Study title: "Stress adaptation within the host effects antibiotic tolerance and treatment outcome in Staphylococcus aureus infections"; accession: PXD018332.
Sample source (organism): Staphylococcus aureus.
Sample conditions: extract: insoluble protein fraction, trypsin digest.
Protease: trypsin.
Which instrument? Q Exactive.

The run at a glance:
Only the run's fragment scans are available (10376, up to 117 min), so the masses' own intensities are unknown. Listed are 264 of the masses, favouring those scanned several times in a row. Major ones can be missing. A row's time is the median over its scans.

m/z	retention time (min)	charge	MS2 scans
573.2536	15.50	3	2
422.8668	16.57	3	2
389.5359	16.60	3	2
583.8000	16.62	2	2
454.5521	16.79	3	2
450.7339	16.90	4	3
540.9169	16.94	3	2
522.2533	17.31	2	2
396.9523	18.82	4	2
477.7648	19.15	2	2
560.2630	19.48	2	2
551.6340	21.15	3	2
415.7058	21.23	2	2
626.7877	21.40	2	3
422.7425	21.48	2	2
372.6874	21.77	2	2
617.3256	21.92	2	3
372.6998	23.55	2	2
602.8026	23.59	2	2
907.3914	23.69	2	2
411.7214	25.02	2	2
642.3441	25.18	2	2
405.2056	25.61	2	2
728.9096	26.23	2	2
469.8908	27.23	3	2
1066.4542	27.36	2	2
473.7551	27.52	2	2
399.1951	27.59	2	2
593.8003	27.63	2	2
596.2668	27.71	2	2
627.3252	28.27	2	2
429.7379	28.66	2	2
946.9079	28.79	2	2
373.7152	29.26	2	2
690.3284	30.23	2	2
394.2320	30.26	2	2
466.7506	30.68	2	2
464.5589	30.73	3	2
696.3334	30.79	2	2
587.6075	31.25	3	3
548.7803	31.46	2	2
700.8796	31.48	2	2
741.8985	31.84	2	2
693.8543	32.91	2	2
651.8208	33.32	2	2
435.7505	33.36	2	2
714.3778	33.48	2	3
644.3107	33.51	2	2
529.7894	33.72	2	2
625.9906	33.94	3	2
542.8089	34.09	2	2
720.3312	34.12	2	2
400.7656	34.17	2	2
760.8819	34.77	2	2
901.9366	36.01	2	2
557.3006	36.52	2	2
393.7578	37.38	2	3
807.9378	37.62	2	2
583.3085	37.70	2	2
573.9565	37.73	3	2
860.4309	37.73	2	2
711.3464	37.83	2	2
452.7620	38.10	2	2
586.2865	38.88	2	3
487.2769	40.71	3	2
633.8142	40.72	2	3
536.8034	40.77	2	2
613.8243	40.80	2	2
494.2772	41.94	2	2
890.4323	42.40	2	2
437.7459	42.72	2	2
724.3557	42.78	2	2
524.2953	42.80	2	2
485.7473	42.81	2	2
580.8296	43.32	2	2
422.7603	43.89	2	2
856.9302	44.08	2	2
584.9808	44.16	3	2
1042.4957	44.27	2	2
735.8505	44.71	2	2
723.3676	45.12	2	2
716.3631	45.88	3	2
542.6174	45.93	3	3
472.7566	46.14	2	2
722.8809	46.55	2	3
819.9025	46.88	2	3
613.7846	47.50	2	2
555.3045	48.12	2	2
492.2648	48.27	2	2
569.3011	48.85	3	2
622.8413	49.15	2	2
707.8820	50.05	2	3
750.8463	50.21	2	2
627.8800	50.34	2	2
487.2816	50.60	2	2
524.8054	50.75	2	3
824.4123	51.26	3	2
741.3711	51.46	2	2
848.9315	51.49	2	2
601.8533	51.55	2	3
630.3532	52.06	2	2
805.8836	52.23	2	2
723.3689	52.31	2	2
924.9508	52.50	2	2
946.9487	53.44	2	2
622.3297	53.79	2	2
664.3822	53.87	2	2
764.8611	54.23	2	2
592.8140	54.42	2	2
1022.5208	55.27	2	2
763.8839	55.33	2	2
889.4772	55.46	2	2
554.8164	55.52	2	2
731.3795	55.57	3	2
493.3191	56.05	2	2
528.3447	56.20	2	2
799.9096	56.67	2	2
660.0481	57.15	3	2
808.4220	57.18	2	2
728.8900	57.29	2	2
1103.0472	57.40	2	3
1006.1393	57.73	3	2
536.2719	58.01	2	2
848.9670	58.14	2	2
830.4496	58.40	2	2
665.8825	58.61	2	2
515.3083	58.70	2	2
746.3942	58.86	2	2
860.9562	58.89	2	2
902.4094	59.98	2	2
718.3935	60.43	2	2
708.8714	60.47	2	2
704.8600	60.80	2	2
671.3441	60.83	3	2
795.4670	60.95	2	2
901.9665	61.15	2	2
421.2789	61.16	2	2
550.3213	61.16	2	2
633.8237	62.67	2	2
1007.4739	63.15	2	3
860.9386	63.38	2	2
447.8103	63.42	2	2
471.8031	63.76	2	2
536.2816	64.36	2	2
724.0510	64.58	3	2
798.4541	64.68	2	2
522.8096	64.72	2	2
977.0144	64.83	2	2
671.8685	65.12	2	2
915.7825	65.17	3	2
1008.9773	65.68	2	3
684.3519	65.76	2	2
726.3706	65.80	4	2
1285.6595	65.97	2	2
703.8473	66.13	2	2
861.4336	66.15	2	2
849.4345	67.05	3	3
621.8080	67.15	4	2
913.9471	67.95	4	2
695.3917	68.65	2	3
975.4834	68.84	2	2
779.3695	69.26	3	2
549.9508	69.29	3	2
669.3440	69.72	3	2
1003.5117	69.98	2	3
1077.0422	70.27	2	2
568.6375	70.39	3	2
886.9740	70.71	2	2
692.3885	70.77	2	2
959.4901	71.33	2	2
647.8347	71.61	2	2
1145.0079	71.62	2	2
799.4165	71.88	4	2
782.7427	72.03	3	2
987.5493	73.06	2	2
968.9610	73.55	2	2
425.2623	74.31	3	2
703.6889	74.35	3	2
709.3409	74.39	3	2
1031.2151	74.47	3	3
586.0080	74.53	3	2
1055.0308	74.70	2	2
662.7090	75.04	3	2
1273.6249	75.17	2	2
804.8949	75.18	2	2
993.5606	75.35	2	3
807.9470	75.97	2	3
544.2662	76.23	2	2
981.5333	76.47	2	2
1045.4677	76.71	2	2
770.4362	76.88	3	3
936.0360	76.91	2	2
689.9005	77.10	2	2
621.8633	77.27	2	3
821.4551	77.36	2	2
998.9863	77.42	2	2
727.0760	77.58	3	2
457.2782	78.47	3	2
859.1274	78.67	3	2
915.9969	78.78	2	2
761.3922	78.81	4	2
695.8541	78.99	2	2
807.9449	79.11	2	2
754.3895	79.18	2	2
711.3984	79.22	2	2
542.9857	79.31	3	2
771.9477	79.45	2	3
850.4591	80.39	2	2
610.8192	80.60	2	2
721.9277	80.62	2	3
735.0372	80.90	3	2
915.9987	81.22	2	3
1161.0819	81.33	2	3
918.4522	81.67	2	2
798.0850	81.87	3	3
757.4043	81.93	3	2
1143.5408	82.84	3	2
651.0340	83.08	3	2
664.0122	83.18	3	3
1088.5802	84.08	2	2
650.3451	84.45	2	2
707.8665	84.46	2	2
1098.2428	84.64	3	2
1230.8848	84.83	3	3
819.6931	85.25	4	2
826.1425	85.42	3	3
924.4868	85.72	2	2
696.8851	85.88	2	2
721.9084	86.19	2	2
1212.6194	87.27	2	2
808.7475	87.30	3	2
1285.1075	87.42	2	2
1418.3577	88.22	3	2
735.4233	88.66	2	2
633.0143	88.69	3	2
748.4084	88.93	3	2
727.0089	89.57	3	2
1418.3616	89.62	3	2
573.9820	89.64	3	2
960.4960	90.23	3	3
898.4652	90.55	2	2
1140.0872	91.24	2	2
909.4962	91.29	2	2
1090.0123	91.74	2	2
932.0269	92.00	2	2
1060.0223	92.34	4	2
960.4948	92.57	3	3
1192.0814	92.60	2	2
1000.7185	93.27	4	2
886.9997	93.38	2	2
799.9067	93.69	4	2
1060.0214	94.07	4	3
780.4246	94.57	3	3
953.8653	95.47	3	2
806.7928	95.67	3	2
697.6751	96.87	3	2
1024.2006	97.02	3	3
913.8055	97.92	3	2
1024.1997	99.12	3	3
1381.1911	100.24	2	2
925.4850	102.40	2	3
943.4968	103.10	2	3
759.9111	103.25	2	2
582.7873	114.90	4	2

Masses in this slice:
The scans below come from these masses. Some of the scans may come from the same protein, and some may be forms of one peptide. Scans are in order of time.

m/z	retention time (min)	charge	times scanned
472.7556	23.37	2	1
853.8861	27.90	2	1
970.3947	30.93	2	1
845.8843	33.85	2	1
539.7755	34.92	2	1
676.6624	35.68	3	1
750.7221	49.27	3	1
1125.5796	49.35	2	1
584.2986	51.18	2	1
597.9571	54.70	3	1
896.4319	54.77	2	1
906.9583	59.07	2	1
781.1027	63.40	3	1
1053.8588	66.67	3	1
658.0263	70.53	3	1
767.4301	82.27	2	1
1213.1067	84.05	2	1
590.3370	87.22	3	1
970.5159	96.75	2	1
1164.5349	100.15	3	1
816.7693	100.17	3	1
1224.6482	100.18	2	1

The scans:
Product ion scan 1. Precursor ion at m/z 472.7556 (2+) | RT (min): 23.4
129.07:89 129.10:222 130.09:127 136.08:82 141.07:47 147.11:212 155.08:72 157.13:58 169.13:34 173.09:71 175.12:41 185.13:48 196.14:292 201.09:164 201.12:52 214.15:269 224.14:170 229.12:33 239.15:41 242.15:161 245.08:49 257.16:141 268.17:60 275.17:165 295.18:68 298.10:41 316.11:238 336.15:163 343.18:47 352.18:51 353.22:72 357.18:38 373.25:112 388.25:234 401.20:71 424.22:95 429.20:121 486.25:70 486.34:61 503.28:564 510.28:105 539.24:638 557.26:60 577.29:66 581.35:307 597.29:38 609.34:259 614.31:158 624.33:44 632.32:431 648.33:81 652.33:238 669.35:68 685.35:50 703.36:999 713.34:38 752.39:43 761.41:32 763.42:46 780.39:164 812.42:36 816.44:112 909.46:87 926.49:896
Match: QLAEDLQK
Estimated confidence: confident
From: NERD domain-containing protein (D7S40_11660, A0A641A525)
Fragment matches: y(1)-H2O at 129.10 | y(1)-NH3 at 130.09 | y(1) at 147.11 | int. LA-CO at 157.13 | int. AE-CO at 173.09 | int. LA at 185.13 | int. AE at 201.09 | int. DL-CO at 201.12 | a(2) at 214.15 | b(2)-H2O at 224.14 | int. DL at 229.12 | b(2) at 242.15 | int. ED at 245.08 | y(2)-H2O at 257.16 | y(2) at 275.17 | b(3)-H2O at 295.18 | int. AED-H2O at 298.10 | int. AED at 316.11 | y(6)-H2O++ at 343.18 | y(6)++ at 352.18 | int. DLQ at 357.18 | y(3) at 388.25 | b(4)-H2O at 424.22 | int. LAED at 429.20 | y(4)-NH3 at 486.25 | y(4) at 503.28 | b(5)-H2O at 539.24 | b(5) at 557.26 | y(5)-H2O at 614.31 | y(5) at 632.32 | b(6)-H2O at 652.33 | y(6)-H2O at 685.35 | y(6) at 703.36 | b(7)-H2O at 780.39 | y(7) at 816.44

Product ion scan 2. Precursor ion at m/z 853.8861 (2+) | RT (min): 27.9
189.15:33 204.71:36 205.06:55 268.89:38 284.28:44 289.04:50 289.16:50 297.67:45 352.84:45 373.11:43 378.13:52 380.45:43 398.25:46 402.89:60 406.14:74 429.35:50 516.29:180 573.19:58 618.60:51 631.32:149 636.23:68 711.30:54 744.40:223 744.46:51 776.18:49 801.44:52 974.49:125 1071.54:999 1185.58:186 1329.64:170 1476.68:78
Match: TEM[Oxidation]GSNPTELDQVNR
Estimated confidence: confident
From: Chaperone protein ClpB (clpB, Q99VB5)
Fragment matches: int. M[Oxidation]G at 205.06 | y(2) at 289.16 | b(3) at 378.13 | int. M[Oxidation]GSN at 406.14 | y(4) at 516.29 | y(5) at 631.32 | b(6) at 636.23 | y(6) at 744.40 | y(8) at 974.49 | y(9) at 1071.54 | y(10) at 1185.58 | y(12) at 1329.64 | y(13) at 1476.68

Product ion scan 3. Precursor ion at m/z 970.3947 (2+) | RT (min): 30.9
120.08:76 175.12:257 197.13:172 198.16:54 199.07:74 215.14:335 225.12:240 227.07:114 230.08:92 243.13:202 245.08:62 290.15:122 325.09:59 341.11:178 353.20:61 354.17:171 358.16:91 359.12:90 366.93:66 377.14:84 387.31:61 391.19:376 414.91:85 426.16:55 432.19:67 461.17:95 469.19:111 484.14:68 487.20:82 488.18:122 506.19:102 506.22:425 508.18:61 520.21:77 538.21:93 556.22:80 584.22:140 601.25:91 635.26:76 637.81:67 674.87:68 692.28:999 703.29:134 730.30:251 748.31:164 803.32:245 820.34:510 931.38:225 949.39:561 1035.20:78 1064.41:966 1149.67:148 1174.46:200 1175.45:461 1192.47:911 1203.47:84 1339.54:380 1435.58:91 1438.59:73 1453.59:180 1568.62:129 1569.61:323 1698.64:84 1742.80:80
Match: ELEDNFQDEQGEDTDR
Estimated confidence: confident
From: Chaperone protein ClpB (clpB, Q99VB5)
Fragment matches: immonium F at 120.08 | y(1) at 175.12 | a(2) at 215.14 | b(2)-H2O at 225.12 | int. ED-H2O at 227.07 | int. DN at 230.08 | b(2) at 243.13 | int. ED at 245.08 | y(2) at 290.15 | int. EDN-H2O at 341.11 | b(3)-H2O at 354.17 | int. LED at 358.16 | int. EDN at 359.12 | int. DNF at 377.14 | y(3) at 391.19 | b(4)-H2O at 469.19 | b(4) at 487.20 | int. EDNF at 506.19 | y(4) at 506.22 | b(5)-NH3 at 584.22 | b(5) at 601.25 | y(5) at 635.26 | y(6) at 692.28 | b(6)-H2O at 730.30 | b(6) at 748.31 | y(7)-NH3 at 803.32 | y(7) at 820.34 | y(8)-H2O at 931.38 | y(8) at 949.39 | y(9) at 1064.41 | y(10)-H2O at 1174.46 | y(10)-NH3 at 1175.45 | y(10) at 1192.47 | y(11) at 1339.54 | y(12)-H2O at 1435.58 | y(12) at 1453.59 | y(13) at 1568.62

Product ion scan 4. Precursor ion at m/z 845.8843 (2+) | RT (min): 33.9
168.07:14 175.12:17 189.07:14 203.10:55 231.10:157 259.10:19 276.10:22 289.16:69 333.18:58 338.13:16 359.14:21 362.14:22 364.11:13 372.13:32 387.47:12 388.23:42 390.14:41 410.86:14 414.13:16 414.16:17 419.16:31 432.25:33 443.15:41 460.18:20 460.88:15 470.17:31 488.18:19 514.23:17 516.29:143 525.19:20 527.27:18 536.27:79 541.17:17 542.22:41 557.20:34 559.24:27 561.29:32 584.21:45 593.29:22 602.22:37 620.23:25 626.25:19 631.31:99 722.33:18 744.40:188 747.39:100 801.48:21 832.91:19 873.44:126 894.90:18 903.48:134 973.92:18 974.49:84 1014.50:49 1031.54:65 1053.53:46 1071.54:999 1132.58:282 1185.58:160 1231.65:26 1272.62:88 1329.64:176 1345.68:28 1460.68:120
Against scan 2, this peptide measures about 16.00 Da lighter. The peaks in common include that scan's y(2), y(4), y(5), y(6), y(8), y(9), y(10) and y(12). Shifted by that mass: that scan's b(3) to 362.14, b(6) to 620.23, y(13) to 1460.68.
Match: TEMGSNPTELDQVNR
Estimated confidence: fairly confident
From: Chaperone protein ClpB (clpB, Q99VB5)
Fragment matches: y(1) at 175.12 | int. MG at 189.07 | a(2) at 203.10 | b(2) at 231.10 | int. GSN at 259.10 | int. MGS at 276.10 | y(2) at 289.16 | b(3) at 362.14 | y(3) at 388.23 | int. MGSN at 390.14 | b(4) at 419.16 | b(5)-H2O at 488.18 | y(4) at 516.29 | y(9)-H2O++ at 527.27 | y(9)++ at 536.27 | y(10)++ at 593.29 | b(6)-H2O at 602.22 | b(6) at 620.23 | y(5) at 631.31 | y(13)-NH3++ at 722.33 | y(6) at 744.40 | y(7) at 873.44 | y(8) at 974.49 | y(9)-H2O at 1053.53 | y(9) at 1071.54 | y(10) at 1185.58 | y(11) at 1272.62 | y(12) at 1329.64 | y(13) at 1460.68

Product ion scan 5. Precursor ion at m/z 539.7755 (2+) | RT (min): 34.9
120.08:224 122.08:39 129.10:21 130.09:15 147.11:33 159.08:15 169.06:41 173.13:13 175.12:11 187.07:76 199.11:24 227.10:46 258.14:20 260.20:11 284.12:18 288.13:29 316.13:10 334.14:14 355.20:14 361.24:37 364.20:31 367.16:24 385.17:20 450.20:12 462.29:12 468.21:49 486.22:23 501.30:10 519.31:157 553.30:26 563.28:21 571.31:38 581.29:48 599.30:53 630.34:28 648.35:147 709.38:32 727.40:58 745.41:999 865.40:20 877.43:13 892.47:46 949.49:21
Match: EGFPEGTTIK
Estimated confidence: confident
From: Chaperone protein ClpB (clpB, Q99VB5)
Fragment matches: immonium F at 120.08 | y(1)-H2O at 129.10 | y(1)-NH3 at 130.09 | y(1) at 147.11 | a(2) at 159.08 | b(2)-H2O at 169.06 | b(2) at 187.07 | int. PE-CO at 199.11 | int. PE at 227.10 | y(2) at 260.20 | int. PEG at 284.12 | b(3)-H2O at 316.13 | b(3) at 334.14 | y(3) at 361.24 | y(7)-H2O++ at 364.20 | int. PEGT at 385.17 | y(4) at 462.29 | int. PEGTT at 486.22 | y(5)-H2O at 501.30 | y(5) at 519.31 | int. PEGTTI at 599.30 | y(6)-H2O at 630.34 | y(6) at 648.35 | y(7)-H2O at 727.40 | y(7) at 745.41 | y(8) at 892.47 | y(9) at 949.49

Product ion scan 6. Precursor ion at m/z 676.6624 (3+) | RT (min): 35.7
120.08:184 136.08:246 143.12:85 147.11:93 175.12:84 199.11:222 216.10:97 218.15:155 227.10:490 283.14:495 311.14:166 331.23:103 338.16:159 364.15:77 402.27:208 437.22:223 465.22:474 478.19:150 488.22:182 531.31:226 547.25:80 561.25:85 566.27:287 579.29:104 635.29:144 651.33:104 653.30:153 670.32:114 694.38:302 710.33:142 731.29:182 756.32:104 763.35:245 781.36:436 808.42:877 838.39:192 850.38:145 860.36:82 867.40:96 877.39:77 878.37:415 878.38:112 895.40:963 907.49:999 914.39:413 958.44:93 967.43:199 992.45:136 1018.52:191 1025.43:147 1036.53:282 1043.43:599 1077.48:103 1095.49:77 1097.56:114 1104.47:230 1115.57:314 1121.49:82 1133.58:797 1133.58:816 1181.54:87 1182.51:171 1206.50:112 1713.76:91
Match: GGNHVTSQNPEVNYEALAK
Estimated confidence: confident
From: Chaperone protein ClpB (clpB, Q99VB5)
Fragment matches: immonium Y at 136.08 | y(1) at 147.11 | int. PE-CO at 199.11 | int. SQ at 216.10 | y(2) at 218.15 | int. PE at 227.10 | y(3) at 331.23 | int. YEA at 364.15 | y(4) at 402.27 | a(5) at 437.22 | b(5) at 465.22 | int. NYEA at 478.19 | b(10)-NH3++ at 488.22 | y(5) at 531.31 | b(11)++ at 561.25 | b(6) at 566.27 | b(7)-H2O at 635.29 | b(7) at 653.30 | y(6) at 694.38 | b(8)-H2O at 763.35 | b(8) at 781.36 | y(7) at 808.42 | a(9) at 867.40 | b(9)-H2O at 877.39 | b(9)-NH3 at 878.38 | b(9) at 895.40 | y(8) at 907.49 | b(10) at 992.45 | y(9)-H2O at 1018.52 | y(9) at 1036.53 | b(11)-NH3 at 1104.47 | y(10)-H2O at 1115.57 | b(11) at 1121.49 | y(10) at 1133.58

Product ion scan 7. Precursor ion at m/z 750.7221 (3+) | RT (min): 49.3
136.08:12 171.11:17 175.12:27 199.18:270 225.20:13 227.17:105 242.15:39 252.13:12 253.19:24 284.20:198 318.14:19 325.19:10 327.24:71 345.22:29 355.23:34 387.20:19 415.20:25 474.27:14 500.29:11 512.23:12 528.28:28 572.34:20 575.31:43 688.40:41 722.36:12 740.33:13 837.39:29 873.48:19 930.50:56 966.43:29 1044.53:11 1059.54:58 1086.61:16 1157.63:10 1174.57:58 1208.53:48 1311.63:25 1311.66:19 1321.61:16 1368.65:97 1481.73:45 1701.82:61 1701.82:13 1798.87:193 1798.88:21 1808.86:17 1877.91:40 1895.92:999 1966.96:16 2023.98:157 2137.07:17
Match: LIGAPPGYIGHDEGGQLTEAVR
Estimated confidence: confident
From: Chaperone protein ClpB (clpB, Q99VB5)
Fragment matches: immonium Y at 136.08 | int. IG at 171.11 | y(1) at 175.12 | a(2) at 199.18 | b(2) at 227.17 | int. QL at 242.15 | int. PPG at 252.13 | b(3) at 284.20 | int. PGY at 318.14 | a(4) at 327.24 | y(3) at 345.22 | b(4) at 355.23 | int. PPGY at 415.20 | y(4) at 474.27 | int. PPGYI at 528.28 | y(5) at 575.31 | y(6) at 688.40 | y(8) at 873.48 | y(9) at 930.50 | y(10) at 1059.54 | y(11) at 1174.57 | y(12) at 1311.63 | y(13) at 1368.65 | y(14) at 1481.73 | y(16) at 1701.82 | y(17) at 1798.87 | y(18)-H2O at 1877.91 | y(18) at 1895.92 | y(19) at 1966.96 | y(20) at 2023.98 | y(21) at 2137.07

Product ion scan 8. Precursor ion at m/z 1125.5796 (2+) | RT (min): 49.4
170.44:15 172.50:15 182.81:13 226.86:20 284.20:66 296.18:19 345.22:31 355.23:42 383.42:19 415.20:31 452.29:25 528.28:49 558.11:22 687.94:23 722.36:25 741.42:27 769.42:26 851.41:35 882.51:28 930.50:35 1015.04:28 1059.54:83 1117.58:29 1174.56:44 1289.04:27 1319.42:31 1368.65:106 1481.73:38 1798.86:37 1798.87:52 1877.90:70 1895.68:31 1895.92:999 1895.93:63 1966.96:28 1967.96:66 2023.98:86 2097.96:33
Same neutral mass as scan 7, at another charge and at about the same time. The peaks in common include scan 7's y(10), y(11), y(13), y(14), y(17), y(18), y(19) and y(20).
Match: LIGAPPGYIGHDEGGQLTEAVR
Estimated confidence: confident
From: Chaperone protein ClpB (clpB, Q99VB5)
Fragment matches: b(3) at 284.20 | y(3) at 345.22 | b(4) at 355.23 | int. PPGY at 415.20 | b(5) at 452.29 | int. PPGYI at 528.28 | a(8) at 741.42 | b(8) at 769.42 | y(16)++ at 851.41 | b(9) at 882.51 | y(9) at 930.50 | y(10) at 1059.54 | y(11) at 1174.56 | y(13) at 1368.65 | y(14) at 1481.73 | y(17) at 1798.87 | y(18)-H2O at 1877.90 | y(18) at 1895.92 | y(19) at 1966.96 | y(20) at 2023.98

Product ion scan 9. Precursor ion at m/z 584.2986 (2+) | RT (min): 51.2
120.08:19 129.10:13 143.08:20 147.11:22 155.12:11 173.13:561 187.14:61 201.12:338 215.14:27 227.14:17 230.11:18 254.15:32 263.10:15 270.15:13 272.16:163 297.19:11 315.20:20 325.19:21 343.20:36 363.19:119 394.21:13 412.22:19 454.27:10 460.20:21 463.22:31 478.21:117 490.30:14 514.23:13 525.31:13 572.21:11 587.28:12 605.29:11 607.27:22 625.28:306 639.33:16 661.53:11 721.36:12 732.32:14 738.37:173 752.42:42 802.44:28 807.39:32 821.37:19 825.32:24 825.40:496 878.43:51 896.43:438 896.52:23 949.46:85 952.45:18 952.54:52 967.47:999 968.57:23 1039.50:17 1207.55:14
Match: SLAASLFDSEK
Estimated confidence: confident
From: Chaperone protein ClpB (clpB, Q99VB5)
Fragment matches: immonium F at 120.08 | y(1)-H2O at 129.10 | int. AA at 143.08 | y(1) at 147.11 | a(2) at 173.13 | b(2) at 201.12 | int. AAS at 230.11 | b(3)-H2O at 254.15 | int. FD at 263.10 | b(3) at 272.16 | a(4) at 315.20 | b(4)-H2O at 325.19 | b(4) at 343.20 | y(3) at 363.19 | b(5)-H2O at 412.22 | y(4)-H2O at 460.20 | int. SLFD at 463.22 | y(4) at 478.21 | b(6)-H2O at 525.31 | y(5)-H2O at 607.27 | y(5) at 625.28 | y(6) at 738.37 | y(7)-H2O at 807.39 | y(7) at 825.40 | y(8)-H2O at 878.43 | y(8) at 896.43 | y(9)-H2O at 949.46 | y(9) at 967.47

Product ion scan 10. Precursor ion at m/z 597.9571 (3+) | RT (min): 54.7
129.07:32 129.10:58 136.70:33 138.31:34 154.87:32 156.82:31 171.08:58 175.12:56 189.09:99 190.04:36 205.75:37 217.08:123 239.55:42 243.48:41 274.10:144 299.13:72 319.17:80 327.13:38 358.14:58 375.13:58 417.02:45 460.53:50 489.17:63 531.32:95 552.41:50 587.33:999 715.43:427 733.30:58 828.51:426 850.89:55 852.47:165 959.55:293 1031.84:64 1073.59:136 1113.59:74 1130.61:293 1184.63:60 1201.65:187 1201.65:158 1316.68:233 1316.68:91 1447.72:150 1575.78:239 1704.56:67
Match: TDGAMDAGNMLKPMLAR
Estimated confidence: confident
From: Chaperone protein ClpB (clpB, Q99VB5)
Fragment matches: int. GA at 129.07 | y(1) at 175.12 | a(2) at 189.09 | b(2) at 217.08 | b(3) at 274.10 | b(4)-H2O at 327.13 | int. DAGN at 358.14 | int. DGAM at 375.13 | y(5) at 587.33 | y(6) at 715.43 | y(7) at 828.51 | y(8) at 959.55 | y(9) at 1073.59 | y(10)-NH3 at 1113.59 | y(10) at 1130.61 | y(11)-NH3 at 1184.63 | y(11) at 1201.65 | y(12) at 1316.68 | y(13) at 1447.72 | y(15) at 1575.78

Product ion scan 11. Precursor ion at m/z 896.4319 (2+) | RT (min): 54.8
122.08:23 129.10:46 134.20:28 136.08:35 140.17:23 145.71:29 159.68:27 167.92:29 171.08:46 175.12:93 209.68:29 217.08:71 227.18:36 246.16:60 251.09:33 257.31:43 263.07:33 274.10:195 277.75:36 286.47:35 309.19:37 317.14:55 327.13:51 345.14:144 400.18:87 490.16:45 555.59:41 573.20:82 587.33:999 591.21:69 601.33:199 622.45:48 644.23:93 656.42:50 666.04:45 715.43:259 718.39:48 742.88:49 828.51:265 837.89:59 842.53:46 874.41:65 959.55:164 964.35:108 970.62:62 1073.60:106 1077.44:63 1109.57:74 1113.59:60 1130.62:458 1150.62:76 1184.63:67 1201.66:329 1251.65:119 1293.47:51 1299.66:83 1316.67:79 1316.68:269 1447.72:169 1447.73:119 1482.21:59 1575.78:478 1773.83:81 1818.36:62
The same neutral mass as scan 10, in a different charge state and at about the same time. Recurring here: scan 10's y(7), y(8), y(9), y(10), y(11), y(12), y(13) and y(15).
Match: TDGAMDAGNMLKPMLAR
Estimated confidence: confident
From: Chaperone protein ClpB (clpB, Q99VB5)
Fragment matches: y(1) at 175.12 | b(2) at 217.08 | y(2) at 246.16 | b(3) at 274.10 | a(4) at 317.14 | b(4)-H2O at 327.13 | b(4) at 345.14 | b(6)-H2O at 573.20 | y(5) at 587.33 | b(6) at 591.21 | y(11)++ at 601.33 | b(7)-H2O at 644.23 | y(6) at 715.43 | y(7) at 828.51 | y(8) at 959.55 | b(10) at 964.35 | y(9) at 1073.60 | b(11) at 1077.44 | y(10)-NH3 at 1113.59 | y(10) at 1130.62 | y(11)-NH3 at 1184.63 | y(11) at 1201.66 | y(12)-NH3 at 1299.66 | y(12) at 1316.68 | y(13) at 1447.72 | y(15) at 1575.78

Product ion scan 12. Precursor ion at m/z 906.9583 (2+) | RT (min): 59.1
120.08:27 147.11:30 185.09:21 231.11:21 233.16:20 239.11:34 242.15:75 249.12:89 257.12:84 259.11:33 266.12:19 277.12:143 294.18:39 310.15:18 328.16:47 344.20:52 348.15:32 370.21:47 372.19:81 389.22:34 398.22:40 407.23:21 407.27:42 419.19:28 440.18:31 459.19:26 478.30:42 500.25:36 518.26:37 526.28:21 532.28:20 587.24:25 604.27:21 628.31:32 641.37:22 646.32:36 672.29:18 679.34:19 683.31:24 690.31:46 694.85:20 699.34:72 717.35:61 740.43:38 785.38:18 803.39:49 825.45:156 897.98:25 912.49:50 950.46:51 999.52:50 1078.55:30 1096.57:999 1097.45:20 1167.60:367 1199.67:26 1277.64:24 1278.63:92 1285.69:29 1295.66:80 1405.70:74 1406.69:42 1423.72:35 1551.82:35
Match: EFIQQAPSSPSYALFK
Estimated confidence: tentative
Not ruled out: EFIQQAPSSPSYAIFK, tentative
I/L variants: identical fragment masses.
From: Bacilliredoxin SAV1428 (SAV1428, Q99U60)
Fragment matches for the first candidate: immonium F at 120.08 | y(1) at 147.11 | int. PS at 185.09 | int. IQ at 242.15 | a(2) at 249.12 | int. QQ at 257.12 | b(2)-H2O at 259.11 | b(2) at 277.12 | y(2) at 294.18 | int. QQA at 328.16 | int. PSY at 348.15 | int. IQQ at 370.21 | b(3)-H2O at 372.19 | int. FIQ at 389.22 | y(3) at 407.27 | int. PSYA at 419.19 | y(4) at 478.30 | b(4)-H2O at 500.25 | b(4) at 518.26 | int. PSYAL at 532.28 | b(5)-H2O at 628.31 | y(5) at 641.37 | b(5) at 646.32 | int. PSYALF at 679.34 | b(6)-H2O at 699.34 | b(6) at 717.35 | y(7) at 825.45 | y(8) at 912.49 | y(9) at 999.52 | y(10)-H2O at 1078.55 | y(10) at 1096.57 | y(11) at 1167.60 | y(12)-H2O at 1277.64 | y(12)-NH3 at 1278.63 | y(12) at 1295.66 | y(13)-H2O at 1405.70 | y(13) at 1423.72

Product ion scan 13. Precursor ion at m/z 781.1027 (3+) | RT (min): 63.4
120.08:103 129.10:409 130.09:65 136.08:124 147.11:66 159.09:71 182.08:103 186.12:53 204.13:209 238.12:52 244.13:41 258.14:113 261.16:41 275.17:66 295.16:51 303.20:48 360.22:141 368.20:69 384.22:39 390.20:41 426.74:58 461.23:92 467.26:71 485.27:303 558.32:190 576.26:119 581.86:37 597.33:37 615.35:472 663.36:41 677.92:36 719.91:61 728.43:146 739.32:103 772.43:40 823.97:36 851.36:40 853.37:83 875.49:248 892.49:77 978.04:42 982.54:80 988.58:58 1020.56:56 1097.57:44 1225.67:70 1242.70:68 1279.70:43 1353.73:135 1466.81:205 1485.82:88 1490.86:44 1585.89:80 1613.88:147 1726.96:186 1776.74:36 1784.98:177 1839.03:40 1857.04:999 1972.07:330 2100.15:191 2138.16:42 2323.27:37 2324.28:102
Match: AGIKDPNRPIGSFLFLGPTGVGK
Estimated confidence: confident
From: Chaperone protein ClpB (clpB, Q99VB5)
Fragment matches: immonium F at 120.08 | y(1)-H2O at 129.10 | y(1)-NH3 at 130.09 | y(1) at 147.11 | y(2)-H2O at 186.12 | y(2) at 204.13 | int. KD at 244.13 | int. IGS at 258.14 | int. FL at 261.16 | y(3) at 303.20 | y(4) at 360.22 | int. PNR at 368.20 | b(8)++ at 426.74 | b(5)-H2O at 467.26 | b(5) at 485.27 | y(6) at 558.32 | y(7)-H2O at 597.33 | y(7) at 615.35 | y(8) at 728.43 | y(9) at 875.49 | b(17)++ at 892.49 | b(19)-H2O++ at 982.54 | y(10) at 988.58 | y(13) at 1279.70 | b(13) at 1353.73 | b(14) at 1466.81 | a(15) at 1585.89 | b(15) at 1613.88 | b(16) at 1726.96 | y(18)-H2O at 1839.03 | y(18) at 1857.04 | y(19) at 1972.07 | y(20) at 2100.15 | b(21) at 2138.16

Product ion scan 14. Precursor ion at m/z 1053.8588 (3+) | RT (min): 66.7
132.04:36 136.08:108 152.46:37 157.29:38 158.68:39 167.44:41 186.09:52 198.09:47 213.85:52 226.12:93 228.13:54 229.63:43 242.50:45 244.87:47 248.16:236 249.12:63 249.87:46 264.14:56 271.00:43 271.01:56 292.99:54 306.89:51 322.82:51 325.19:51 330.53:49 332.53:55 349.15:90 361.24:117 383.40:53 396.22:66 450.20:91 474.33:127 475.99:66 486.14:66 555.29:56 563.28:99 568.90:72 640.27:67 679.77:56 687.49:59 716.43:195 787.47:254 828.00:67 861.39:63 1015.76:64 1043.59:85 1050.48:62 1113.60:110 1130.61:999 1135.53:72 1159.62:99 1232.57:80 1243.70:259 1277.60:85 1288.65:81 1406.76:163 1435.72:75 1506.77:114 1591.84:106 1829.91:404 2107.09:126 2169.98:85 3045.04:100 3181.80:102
Match: LNTYASVEGDNIQYGQYISQQANQLITK
Estimated confidence: confident
From: Chaperone protein ClpB (clpB, Q99VB5)
Fragment matches: immonium Y at 136.08 | int. GQ at 186.09 | b(2) at 228.13 | y(2) at 248.16 | int. QYG at 349.15 | y(3) at 361.24 | int. NTYA at 450.20 | y(4) at 474.33 | b(5) at 563.28 | y(6) at 716.43 | y(7) at 787.47 | y(9) at 1043.59 | b(10) at 1050.48 | y(10)-NH3 at 1113.60 | y(10) at 1130.61 | y(11) at 1243.70 | b(12) at 1277.60 | y(12) at 1406.76 | y(14) at 1591.84

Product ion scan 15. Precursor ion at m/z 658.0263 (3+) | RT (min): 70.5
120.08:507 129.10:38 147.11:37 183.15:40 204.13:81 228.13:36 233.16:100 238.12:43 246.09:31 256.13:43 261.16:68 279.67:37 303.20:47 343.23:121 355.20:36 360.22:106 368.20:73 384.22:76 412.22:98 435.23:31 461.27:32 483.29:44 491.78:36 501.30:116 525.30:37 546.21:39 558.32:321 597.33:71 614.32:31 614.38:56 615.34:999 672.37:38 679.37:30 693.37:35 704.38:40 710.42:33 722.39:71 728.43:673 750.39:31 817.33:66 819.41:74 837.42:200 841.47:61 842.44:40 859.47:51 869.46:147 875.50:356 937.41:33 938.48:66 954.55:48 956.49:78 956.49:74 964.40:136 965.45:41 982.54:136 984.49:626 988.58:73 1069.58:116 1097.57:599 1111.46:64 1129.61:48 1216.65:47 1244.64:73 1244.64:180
Relative to scan 13, this peptide measures about 369.23 Da lighter. Recurring here: scan 13's y(2), y(3), y(4), y(6), y(7), y(8), y(9) and y(10). Moved by the same mass: scan 13's b(13) to 984.49 (b(9) here), b(14) to 1097.57 (b(10) here), b(15) to 1244.64 (b(11) here).
Match: DPNRPIGSFLFLGPTGVGK
Estimated confidence: confident
From: Chaperone protein ClpB (clpB, Q99VB5)
Fragment matches: immonium F at 120.08 | y(1)-H2O at 129.10 | y(1) at 147.11 | y(2) at 204.13 | int. FL-CO at 233.16 | int. GPT-H2O at 238.12 | int. GPT at 256.13 | int. FL at 261.16 | y(6)++ at 279.67 | y(3) at 303.20 | int. PIGS at 355.20 | y(4) at 360.22 | int. PNR at 368.20 | int. PTGVG at 412.22 | y(5) at 461.27 | y(6) at 558.32 | y(7)-H2O at 597.33 | y(7) at 615.34 | b(12)++ at 679.37 | b(6) at 693.37 | y(8)-H2O at 710.42 | a(7) at 722.39 | y(8) at 728.43 | b(7) at 750.39 | b(8)-H2O at 819.41 | b(8) at 837.42 | y(9) at 875.50 | a(9) at 956.49 | b(9) at 984.49 | y(10) at 988.58 | a(10) at 1069.58 | b(10) at 1097.57 | a(11) at 1216.65 | b(11) at 1244.64

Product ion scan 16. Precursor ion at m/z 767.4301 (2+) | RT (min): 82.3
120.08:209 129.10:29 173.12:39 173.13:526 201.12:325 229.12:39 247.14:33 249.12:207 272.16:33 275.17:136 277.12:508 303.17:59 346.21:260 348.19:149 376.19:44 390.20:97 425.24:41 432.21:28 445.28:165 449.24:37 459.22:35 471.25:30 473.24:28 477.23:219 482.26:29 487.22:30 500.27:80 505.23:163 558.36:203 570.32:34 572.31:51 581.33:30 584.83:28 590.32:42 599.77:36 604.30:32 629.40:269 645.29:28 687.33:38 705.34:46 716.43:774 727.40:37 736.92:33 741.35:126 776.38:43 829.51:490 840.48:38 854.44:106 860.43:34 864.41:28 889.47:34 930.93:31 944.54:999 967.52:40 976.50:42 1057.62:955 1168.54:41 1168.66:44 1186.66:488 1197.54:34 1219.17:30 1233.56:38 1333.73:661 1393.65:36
Match: TVFELDLSALVAGAK
Estimated confidence: tentative
Not ruled out: TVFEIDLSALVAGAK, tentative
I/L variants: identical fragment masses.
From: Chaperone protein ClpB (clpB, Q99VB5)
Fragment matches for the first candidate: immonium F at 120.08 | y(1)-H2O at 129.10 | a(2) at 173.13 | b(2) at 201.12 | int. LD at 229.12 | int. VF at 247.14 | int. FE-CO at 249.12 | int. LSA at 272.16 | y(3) at 275.17 | int. FE at 277.12 | y(4) at 346.21 | b(3) at 348.19 | int. VFE at 376.19 | int. FEL at 390.20 | y(5) at 445.28 | a(4) at 449.24 | b(4)-H2O at 459.22 | b(4) at 477.23 | int. FELD at 505.23 | y(6) at 558.36 | b(5)-H2O at 572.31 | y(12)-H2O++ at 584.83 | b(5) at 590.32 | y(7) at 629.40 | b(6)-H2O at 687.33 | b(6) at 705.34 | y(8) at 716.43 | y(9) at 829.51 | y(10) at 944.54 | b(9) at 976.50 | y(11) at 1057.62 | y(12)-H2O at 1168.66 | y(12) at 1186.66 | y(13) at 1333.73

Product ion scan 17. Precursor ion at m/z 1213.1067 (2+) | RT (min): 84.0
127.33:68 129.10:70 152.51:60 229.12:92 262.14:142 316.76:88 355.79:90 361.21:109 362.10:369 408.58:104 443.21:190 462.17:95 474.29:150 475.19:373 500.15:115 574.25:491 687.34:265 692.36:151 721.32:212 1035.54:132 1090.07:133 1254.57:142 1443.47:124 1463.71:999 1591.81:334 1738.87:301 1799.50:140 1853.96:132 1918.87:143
Match: MDDIVLFKPLSIDDMSMIVDK
Estimated confidence: confident
From: Chaperone protein ClpB (clpB, Q99VB5)
Fragment matches: y(1)-H2O at 129.10 | int. DI at 229.12 | y(2) at 262.14 | y(3) at 361.21 | b(3) at 362.10 | int. DDIV at 443.21 | y(4) at 474.29 | b(4) at 475.19 | b(5) at 574.25 | b(6) at 687.34 | y(6) at 692.36 | y(19)++ at 1090.07 | y(13) at 1463.71 | y(14) at 1591.81 | y(15) at 1738.87

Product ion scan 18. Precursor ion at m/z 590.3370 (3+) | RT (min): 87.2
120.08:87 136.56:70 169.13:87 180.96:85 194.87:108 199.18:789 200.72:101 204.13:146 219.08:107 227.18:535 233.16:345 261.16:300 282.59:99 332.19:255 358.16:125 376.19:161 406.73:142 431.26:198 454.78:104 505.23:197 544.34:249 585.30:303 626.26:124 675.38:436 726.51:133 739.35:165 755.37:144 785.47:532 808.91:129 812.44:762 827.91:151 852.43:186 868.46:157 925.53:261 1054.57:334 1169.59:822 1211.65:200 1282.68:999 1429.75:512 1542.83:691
Match: IILFIDEIHMLVGAGK
Estimated confidence: confident
From: Chaperone protein ClpB (clpB, Q99VB5)
Fragment matches: immonium F at 120.08 | a(2) at 199.18 | y(2) at 204.13 | b(2) at 227.18 | int. LF-CO at 233.16 | int. LF at 261.16 | y(4) at 332.19 | int. IDE at 358.16 | int. FID at 376.19 | y(8)++ at 406.73 | y(5) at 431.26 | int. FIDE at 505.23 | y(6) at 544.34 | y(11)++ at 585.30 | y(7) at 675.38 | y(8) at 812.44 | y(9) at 925.53 | y(10) at 1054.57 | y(11) at 1169.59 | y(12) at 1282.68 | y(13) at 1429.75 | y(14) at 1542.83

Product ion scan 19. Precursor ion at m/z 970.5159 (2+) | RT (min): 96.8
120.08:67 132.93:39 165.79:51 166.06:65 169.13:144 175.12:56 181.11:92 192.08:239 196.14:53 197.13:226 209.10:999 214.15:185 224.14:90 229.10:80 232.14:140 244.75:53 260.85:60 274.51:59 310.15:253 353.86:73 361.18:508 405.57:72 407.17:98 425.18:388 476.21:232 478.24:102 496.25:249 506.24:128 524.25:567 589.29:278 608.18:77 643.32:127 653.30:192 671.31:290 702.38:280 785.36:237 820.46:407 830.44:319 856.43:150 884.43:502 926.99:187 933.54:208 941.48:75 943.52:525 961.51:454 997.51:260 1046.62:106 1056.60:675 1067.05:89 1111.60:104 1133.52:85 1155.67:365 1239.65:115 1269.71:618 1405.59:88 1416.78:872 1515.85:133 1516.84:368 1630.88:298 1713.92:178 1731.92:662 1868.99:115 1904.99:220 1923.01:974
Match: AHTDVFNVLLQILDEGR
Estimated confidence: confident
From: Chaperone protein ClpB (clpB, Q99VB5)
Fragment matches: immonium F at 120.08 | y(1) at 175.12 | a(2) at 181.11 | b(2) at 209.10 | y(2) at 232.14 | b(3) at 310.15 | y(3) at 361.18 | b(4)-H2O at 407.17 | b(4) at 425.18 | y(4) at 476.21 | a(5) at 496.25 | b(5)-H2O at 506.24 | b(5) at 524.25 | y(5) at 589.29 | a(6) at 643.32 | b(6)-H2O at 653.30 | b(6) at 671.31 | y(6) at 702.38 | b(7) at 785.36 | y(7) at 830.44 | a(8) at 856.43 | b(8) at 884.43 | y(8) at 943.52 | precursor-H2O++ at 961.51 | b(9) at 997.51 | y(9) at 1056.60 | y(10) at 1155.67 | y(11) at 1269.71 | y(12) at 1416.78 | y(13) at 1515.85 | y(14) at 1630.88 | y(15)-H2O at 1713.92 | y(15) at 1731.92 | y(16) at 1868.99

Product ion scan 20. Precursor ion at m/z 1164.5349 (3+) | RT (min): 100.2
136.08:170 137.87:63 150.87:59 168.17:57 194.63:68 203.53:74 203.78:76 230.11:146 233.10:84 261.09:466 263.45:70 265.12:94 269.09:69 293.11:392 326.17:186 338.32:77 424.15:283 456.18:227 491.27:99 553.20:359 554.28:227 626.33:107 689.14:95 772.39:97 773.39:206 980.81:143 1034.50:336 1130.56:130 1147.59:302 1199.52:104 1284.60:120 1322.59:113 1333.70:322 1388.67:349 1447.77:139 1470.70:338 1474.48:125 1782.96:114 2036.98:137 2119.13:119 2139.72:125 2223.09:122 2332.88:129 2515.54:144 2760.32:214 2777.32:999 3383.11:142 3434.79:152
Match: MEYEYPIDLDWSNEEMISVINFFNHVEK
Estimated confidence: fairly confident
From: UPF0223 protein SAV1097 (SAV1097, P67358)
Fragment matches: immonium Y at 136.08 | a(2) at 233.10 | b(2) at 261.09 | int. PID at 326.17 | b(3) at 424.15 | int. YEY at 456.18 | b(4) at 553.20 | int. PIDLD at 554.28 | y(5) at 626.33 | y(6) at 773.39 | y(8) at 1034.50 | y(9)-NH3 at 1130.56 | y(9) at 1147.59 | y(11) at 1333.70 | y(23)++ at 1388.67 | y(17) at 2036.98

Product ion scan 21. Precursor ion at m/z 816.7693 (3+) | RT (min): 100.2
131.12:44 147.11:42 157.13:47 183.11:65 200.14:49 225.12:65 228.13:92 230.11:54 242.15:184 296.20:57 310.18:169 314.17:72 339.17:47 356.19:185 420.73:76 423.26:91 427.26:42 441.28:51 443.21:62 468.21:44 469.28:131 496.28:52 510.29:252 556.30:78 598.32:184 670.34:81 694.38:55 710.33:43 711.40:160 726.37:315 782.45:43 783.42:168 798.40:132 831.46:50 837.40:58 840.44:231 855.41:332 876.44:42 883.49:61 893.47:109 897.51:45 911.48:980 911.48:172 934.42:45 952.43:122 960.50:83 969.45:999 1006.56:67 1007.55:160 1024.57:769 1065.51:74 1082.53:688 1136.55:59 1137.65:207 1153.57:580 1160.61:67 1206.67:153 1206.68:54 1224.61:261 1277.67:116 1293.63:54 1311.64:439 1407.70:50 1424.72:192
Match: LQNIEIEAILSAALNESESLYK
Estimated confidence: confident
From: Chaperone protein ClpB (clpB, Q99VB5)
Fragment matches: y(1) at 147.11 | int. NI-CO at 200.14 | b(2)-NH3 at 225.12 | int. NI at 228.13 | int. SAA at 230.11 | b(2) at 242.15 | y(2) at 310.18 | int. IEA at 314.17 | b(3)-NH3 at 339.17 | b(3) at 356.19 | y(3) at 423.26 | int. IEAI at 427.26 | a(4) at 441.28 | int. EIEA at 443.21 | b(4) at 469.28 | y(4) at 510.29 | b(5) at 598.32 | b(6)-NH3 at 694.38 | b(6) at 711.40 | y(6) at 726.37 | y(7)-H2O at 837.40 | b(7) at 840.44 | y(7) at 855.41 | a(8) at 883.49 | b(8)-H2O at 893.47 | b(8) at 911.48 | y(8)-NH3 at 952.43 | y(8) at 969.45 | b(9)-H2O at 1006.56 | b(9)-NH3 at 1007.55 | b(9) at 1024.57 | y(9)-NH3 at 1065.51 | y(9) at 1082.53 | y(10)-NH3 at 1136.55 | b(10) at 1137.65 | y(10) at 1153.57 | b(11)-H2O at 1206.67 | y(11) at 1224.61 | y(12)-H2O at 1293.63 | y(12) at 1311.64 | y(13)-NH3 at 1407.70 | y(13) at 1424.72

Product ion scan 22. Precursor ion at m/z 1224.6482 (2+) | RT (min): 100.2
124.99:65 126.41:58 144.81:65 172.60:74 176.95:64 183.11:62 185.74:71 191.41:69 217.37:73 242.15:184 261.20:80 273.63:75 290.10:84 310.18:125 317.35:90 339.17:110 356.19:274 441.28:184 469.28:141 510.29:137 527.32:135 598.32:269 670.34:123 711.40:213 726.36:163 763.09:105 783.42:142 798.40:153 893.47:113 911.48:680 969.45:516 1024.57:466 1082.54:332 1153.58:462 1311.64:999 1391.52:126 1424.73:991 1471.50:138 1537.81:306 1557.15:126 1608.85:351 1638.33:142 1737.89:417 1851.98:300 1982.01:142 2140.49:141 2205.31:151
Same neutral mass as scan 21, in a different charge state and at about the same time. The peaks in common include that scan's y(2), y(4), y(6), y(8), y(9), y(10), y(12) and y(13).
Match: LQNIEIEAILSAALNESESLYK
Estimated confidence: confident
From: Chaperone protein ClpB (clpB, Q99VB5)
Fragment matches: b(2) at 242.15 | y(2) at 310.18 | b(3)-NH3 at 339.17 | b(3) at 356.19 | a(4) at 441.28 | b(4) at 469.28 | y(4) at 510.29 | b(5) at 598.32 | b(6) at 711.40 | y(6) at 726.36 | b(8)-H2O at 893.47 | b(8) at 911.48 | y(8) at 969.45 | b(9) at 1024.57 | y(9) at 1082.54 | y(10) at 1153.58 | y(12) at 1311.64 | y(13) at 1424.73 | y(14) at 1537.81 | y(15) at 1608.85 | y(16) at 1737.89

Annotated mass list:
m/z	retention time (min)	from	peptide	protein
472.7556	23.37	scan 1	QLAEDLQK	NERD domain-containing protein (A0A641A525)
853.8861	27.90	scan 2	TEM[Oxidation]GSNPTELDQVNR	clpB
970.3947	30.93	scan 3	ELEDNFQDEQGEDTDR	clpB
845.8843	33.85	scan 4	TEMGSNPTELDQVNR	clpB
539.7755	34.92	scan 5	EGFPEGTTIK	clpB
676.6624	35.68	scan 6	GGNHVTSQNPEVNYEALAK	clpB
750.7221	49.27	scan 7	LIGAPPGYIGHDEGGQLTEAVR	clpB
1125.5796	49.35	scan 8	LIGAPPGYIGHDEGGQLTEAVR	clpB
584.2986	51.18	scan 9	SLAASLFDSEK	clpB
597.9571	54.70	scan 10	TDGAMDAGNMLKPMLAR	clpB
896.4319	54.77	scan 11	TDGAMDAGNMLKPMLAR	clpB
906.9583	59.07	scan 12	EFIQQAPSSPSYALFK (I or L uncertain)	SAV1428
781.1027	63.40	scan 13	AGIKDPNRPIGSFLFLGPTGVGK	clpB
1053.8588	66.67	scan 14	LNTYASVEGDNIQYGQYISQQANQLITK	clpB
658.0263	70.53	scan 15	DPNRPIGSFLFLGPTGVGK	clpB
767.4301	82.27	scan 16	TVFELDLSALVAGAK (I or L uncertain)	clpB
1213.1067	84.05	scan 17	MDDIVLFKPLSIDDMSMIVDK	clpB
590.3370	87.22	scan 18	IILFIDEIHMLVGAGK	clpB
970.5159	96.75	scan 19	AHTDVFNVLLQILDEGR	clpB
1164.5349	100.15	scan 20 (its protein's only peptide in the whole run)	MEYEYPIDLDWSNEEMISVINFFNHVEK	SAV1097 (rests on one peptide)
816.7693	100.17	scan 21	LQNIEIEAILSAALNESESLYK	clpB
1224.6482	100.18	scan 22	LQNIEIEAILSAALNESESLYK	clpB

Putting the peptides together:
- Scans 2, 3, 4, 5, 6, 7, 8, 9, 10, 11, 13, 14, 15, 16, 17, 18, 19, 21 and 22: 15 peptides of Chaperone protein ClpB (clpB, Q99VB5). These scans cover residues 26-47, 68-95, 144-162, 235-249, 272-304, 402-416, 514-529, 593-615, 621-631, 650-671, 686-702, 763-783 and 842-851 of its 869 residues.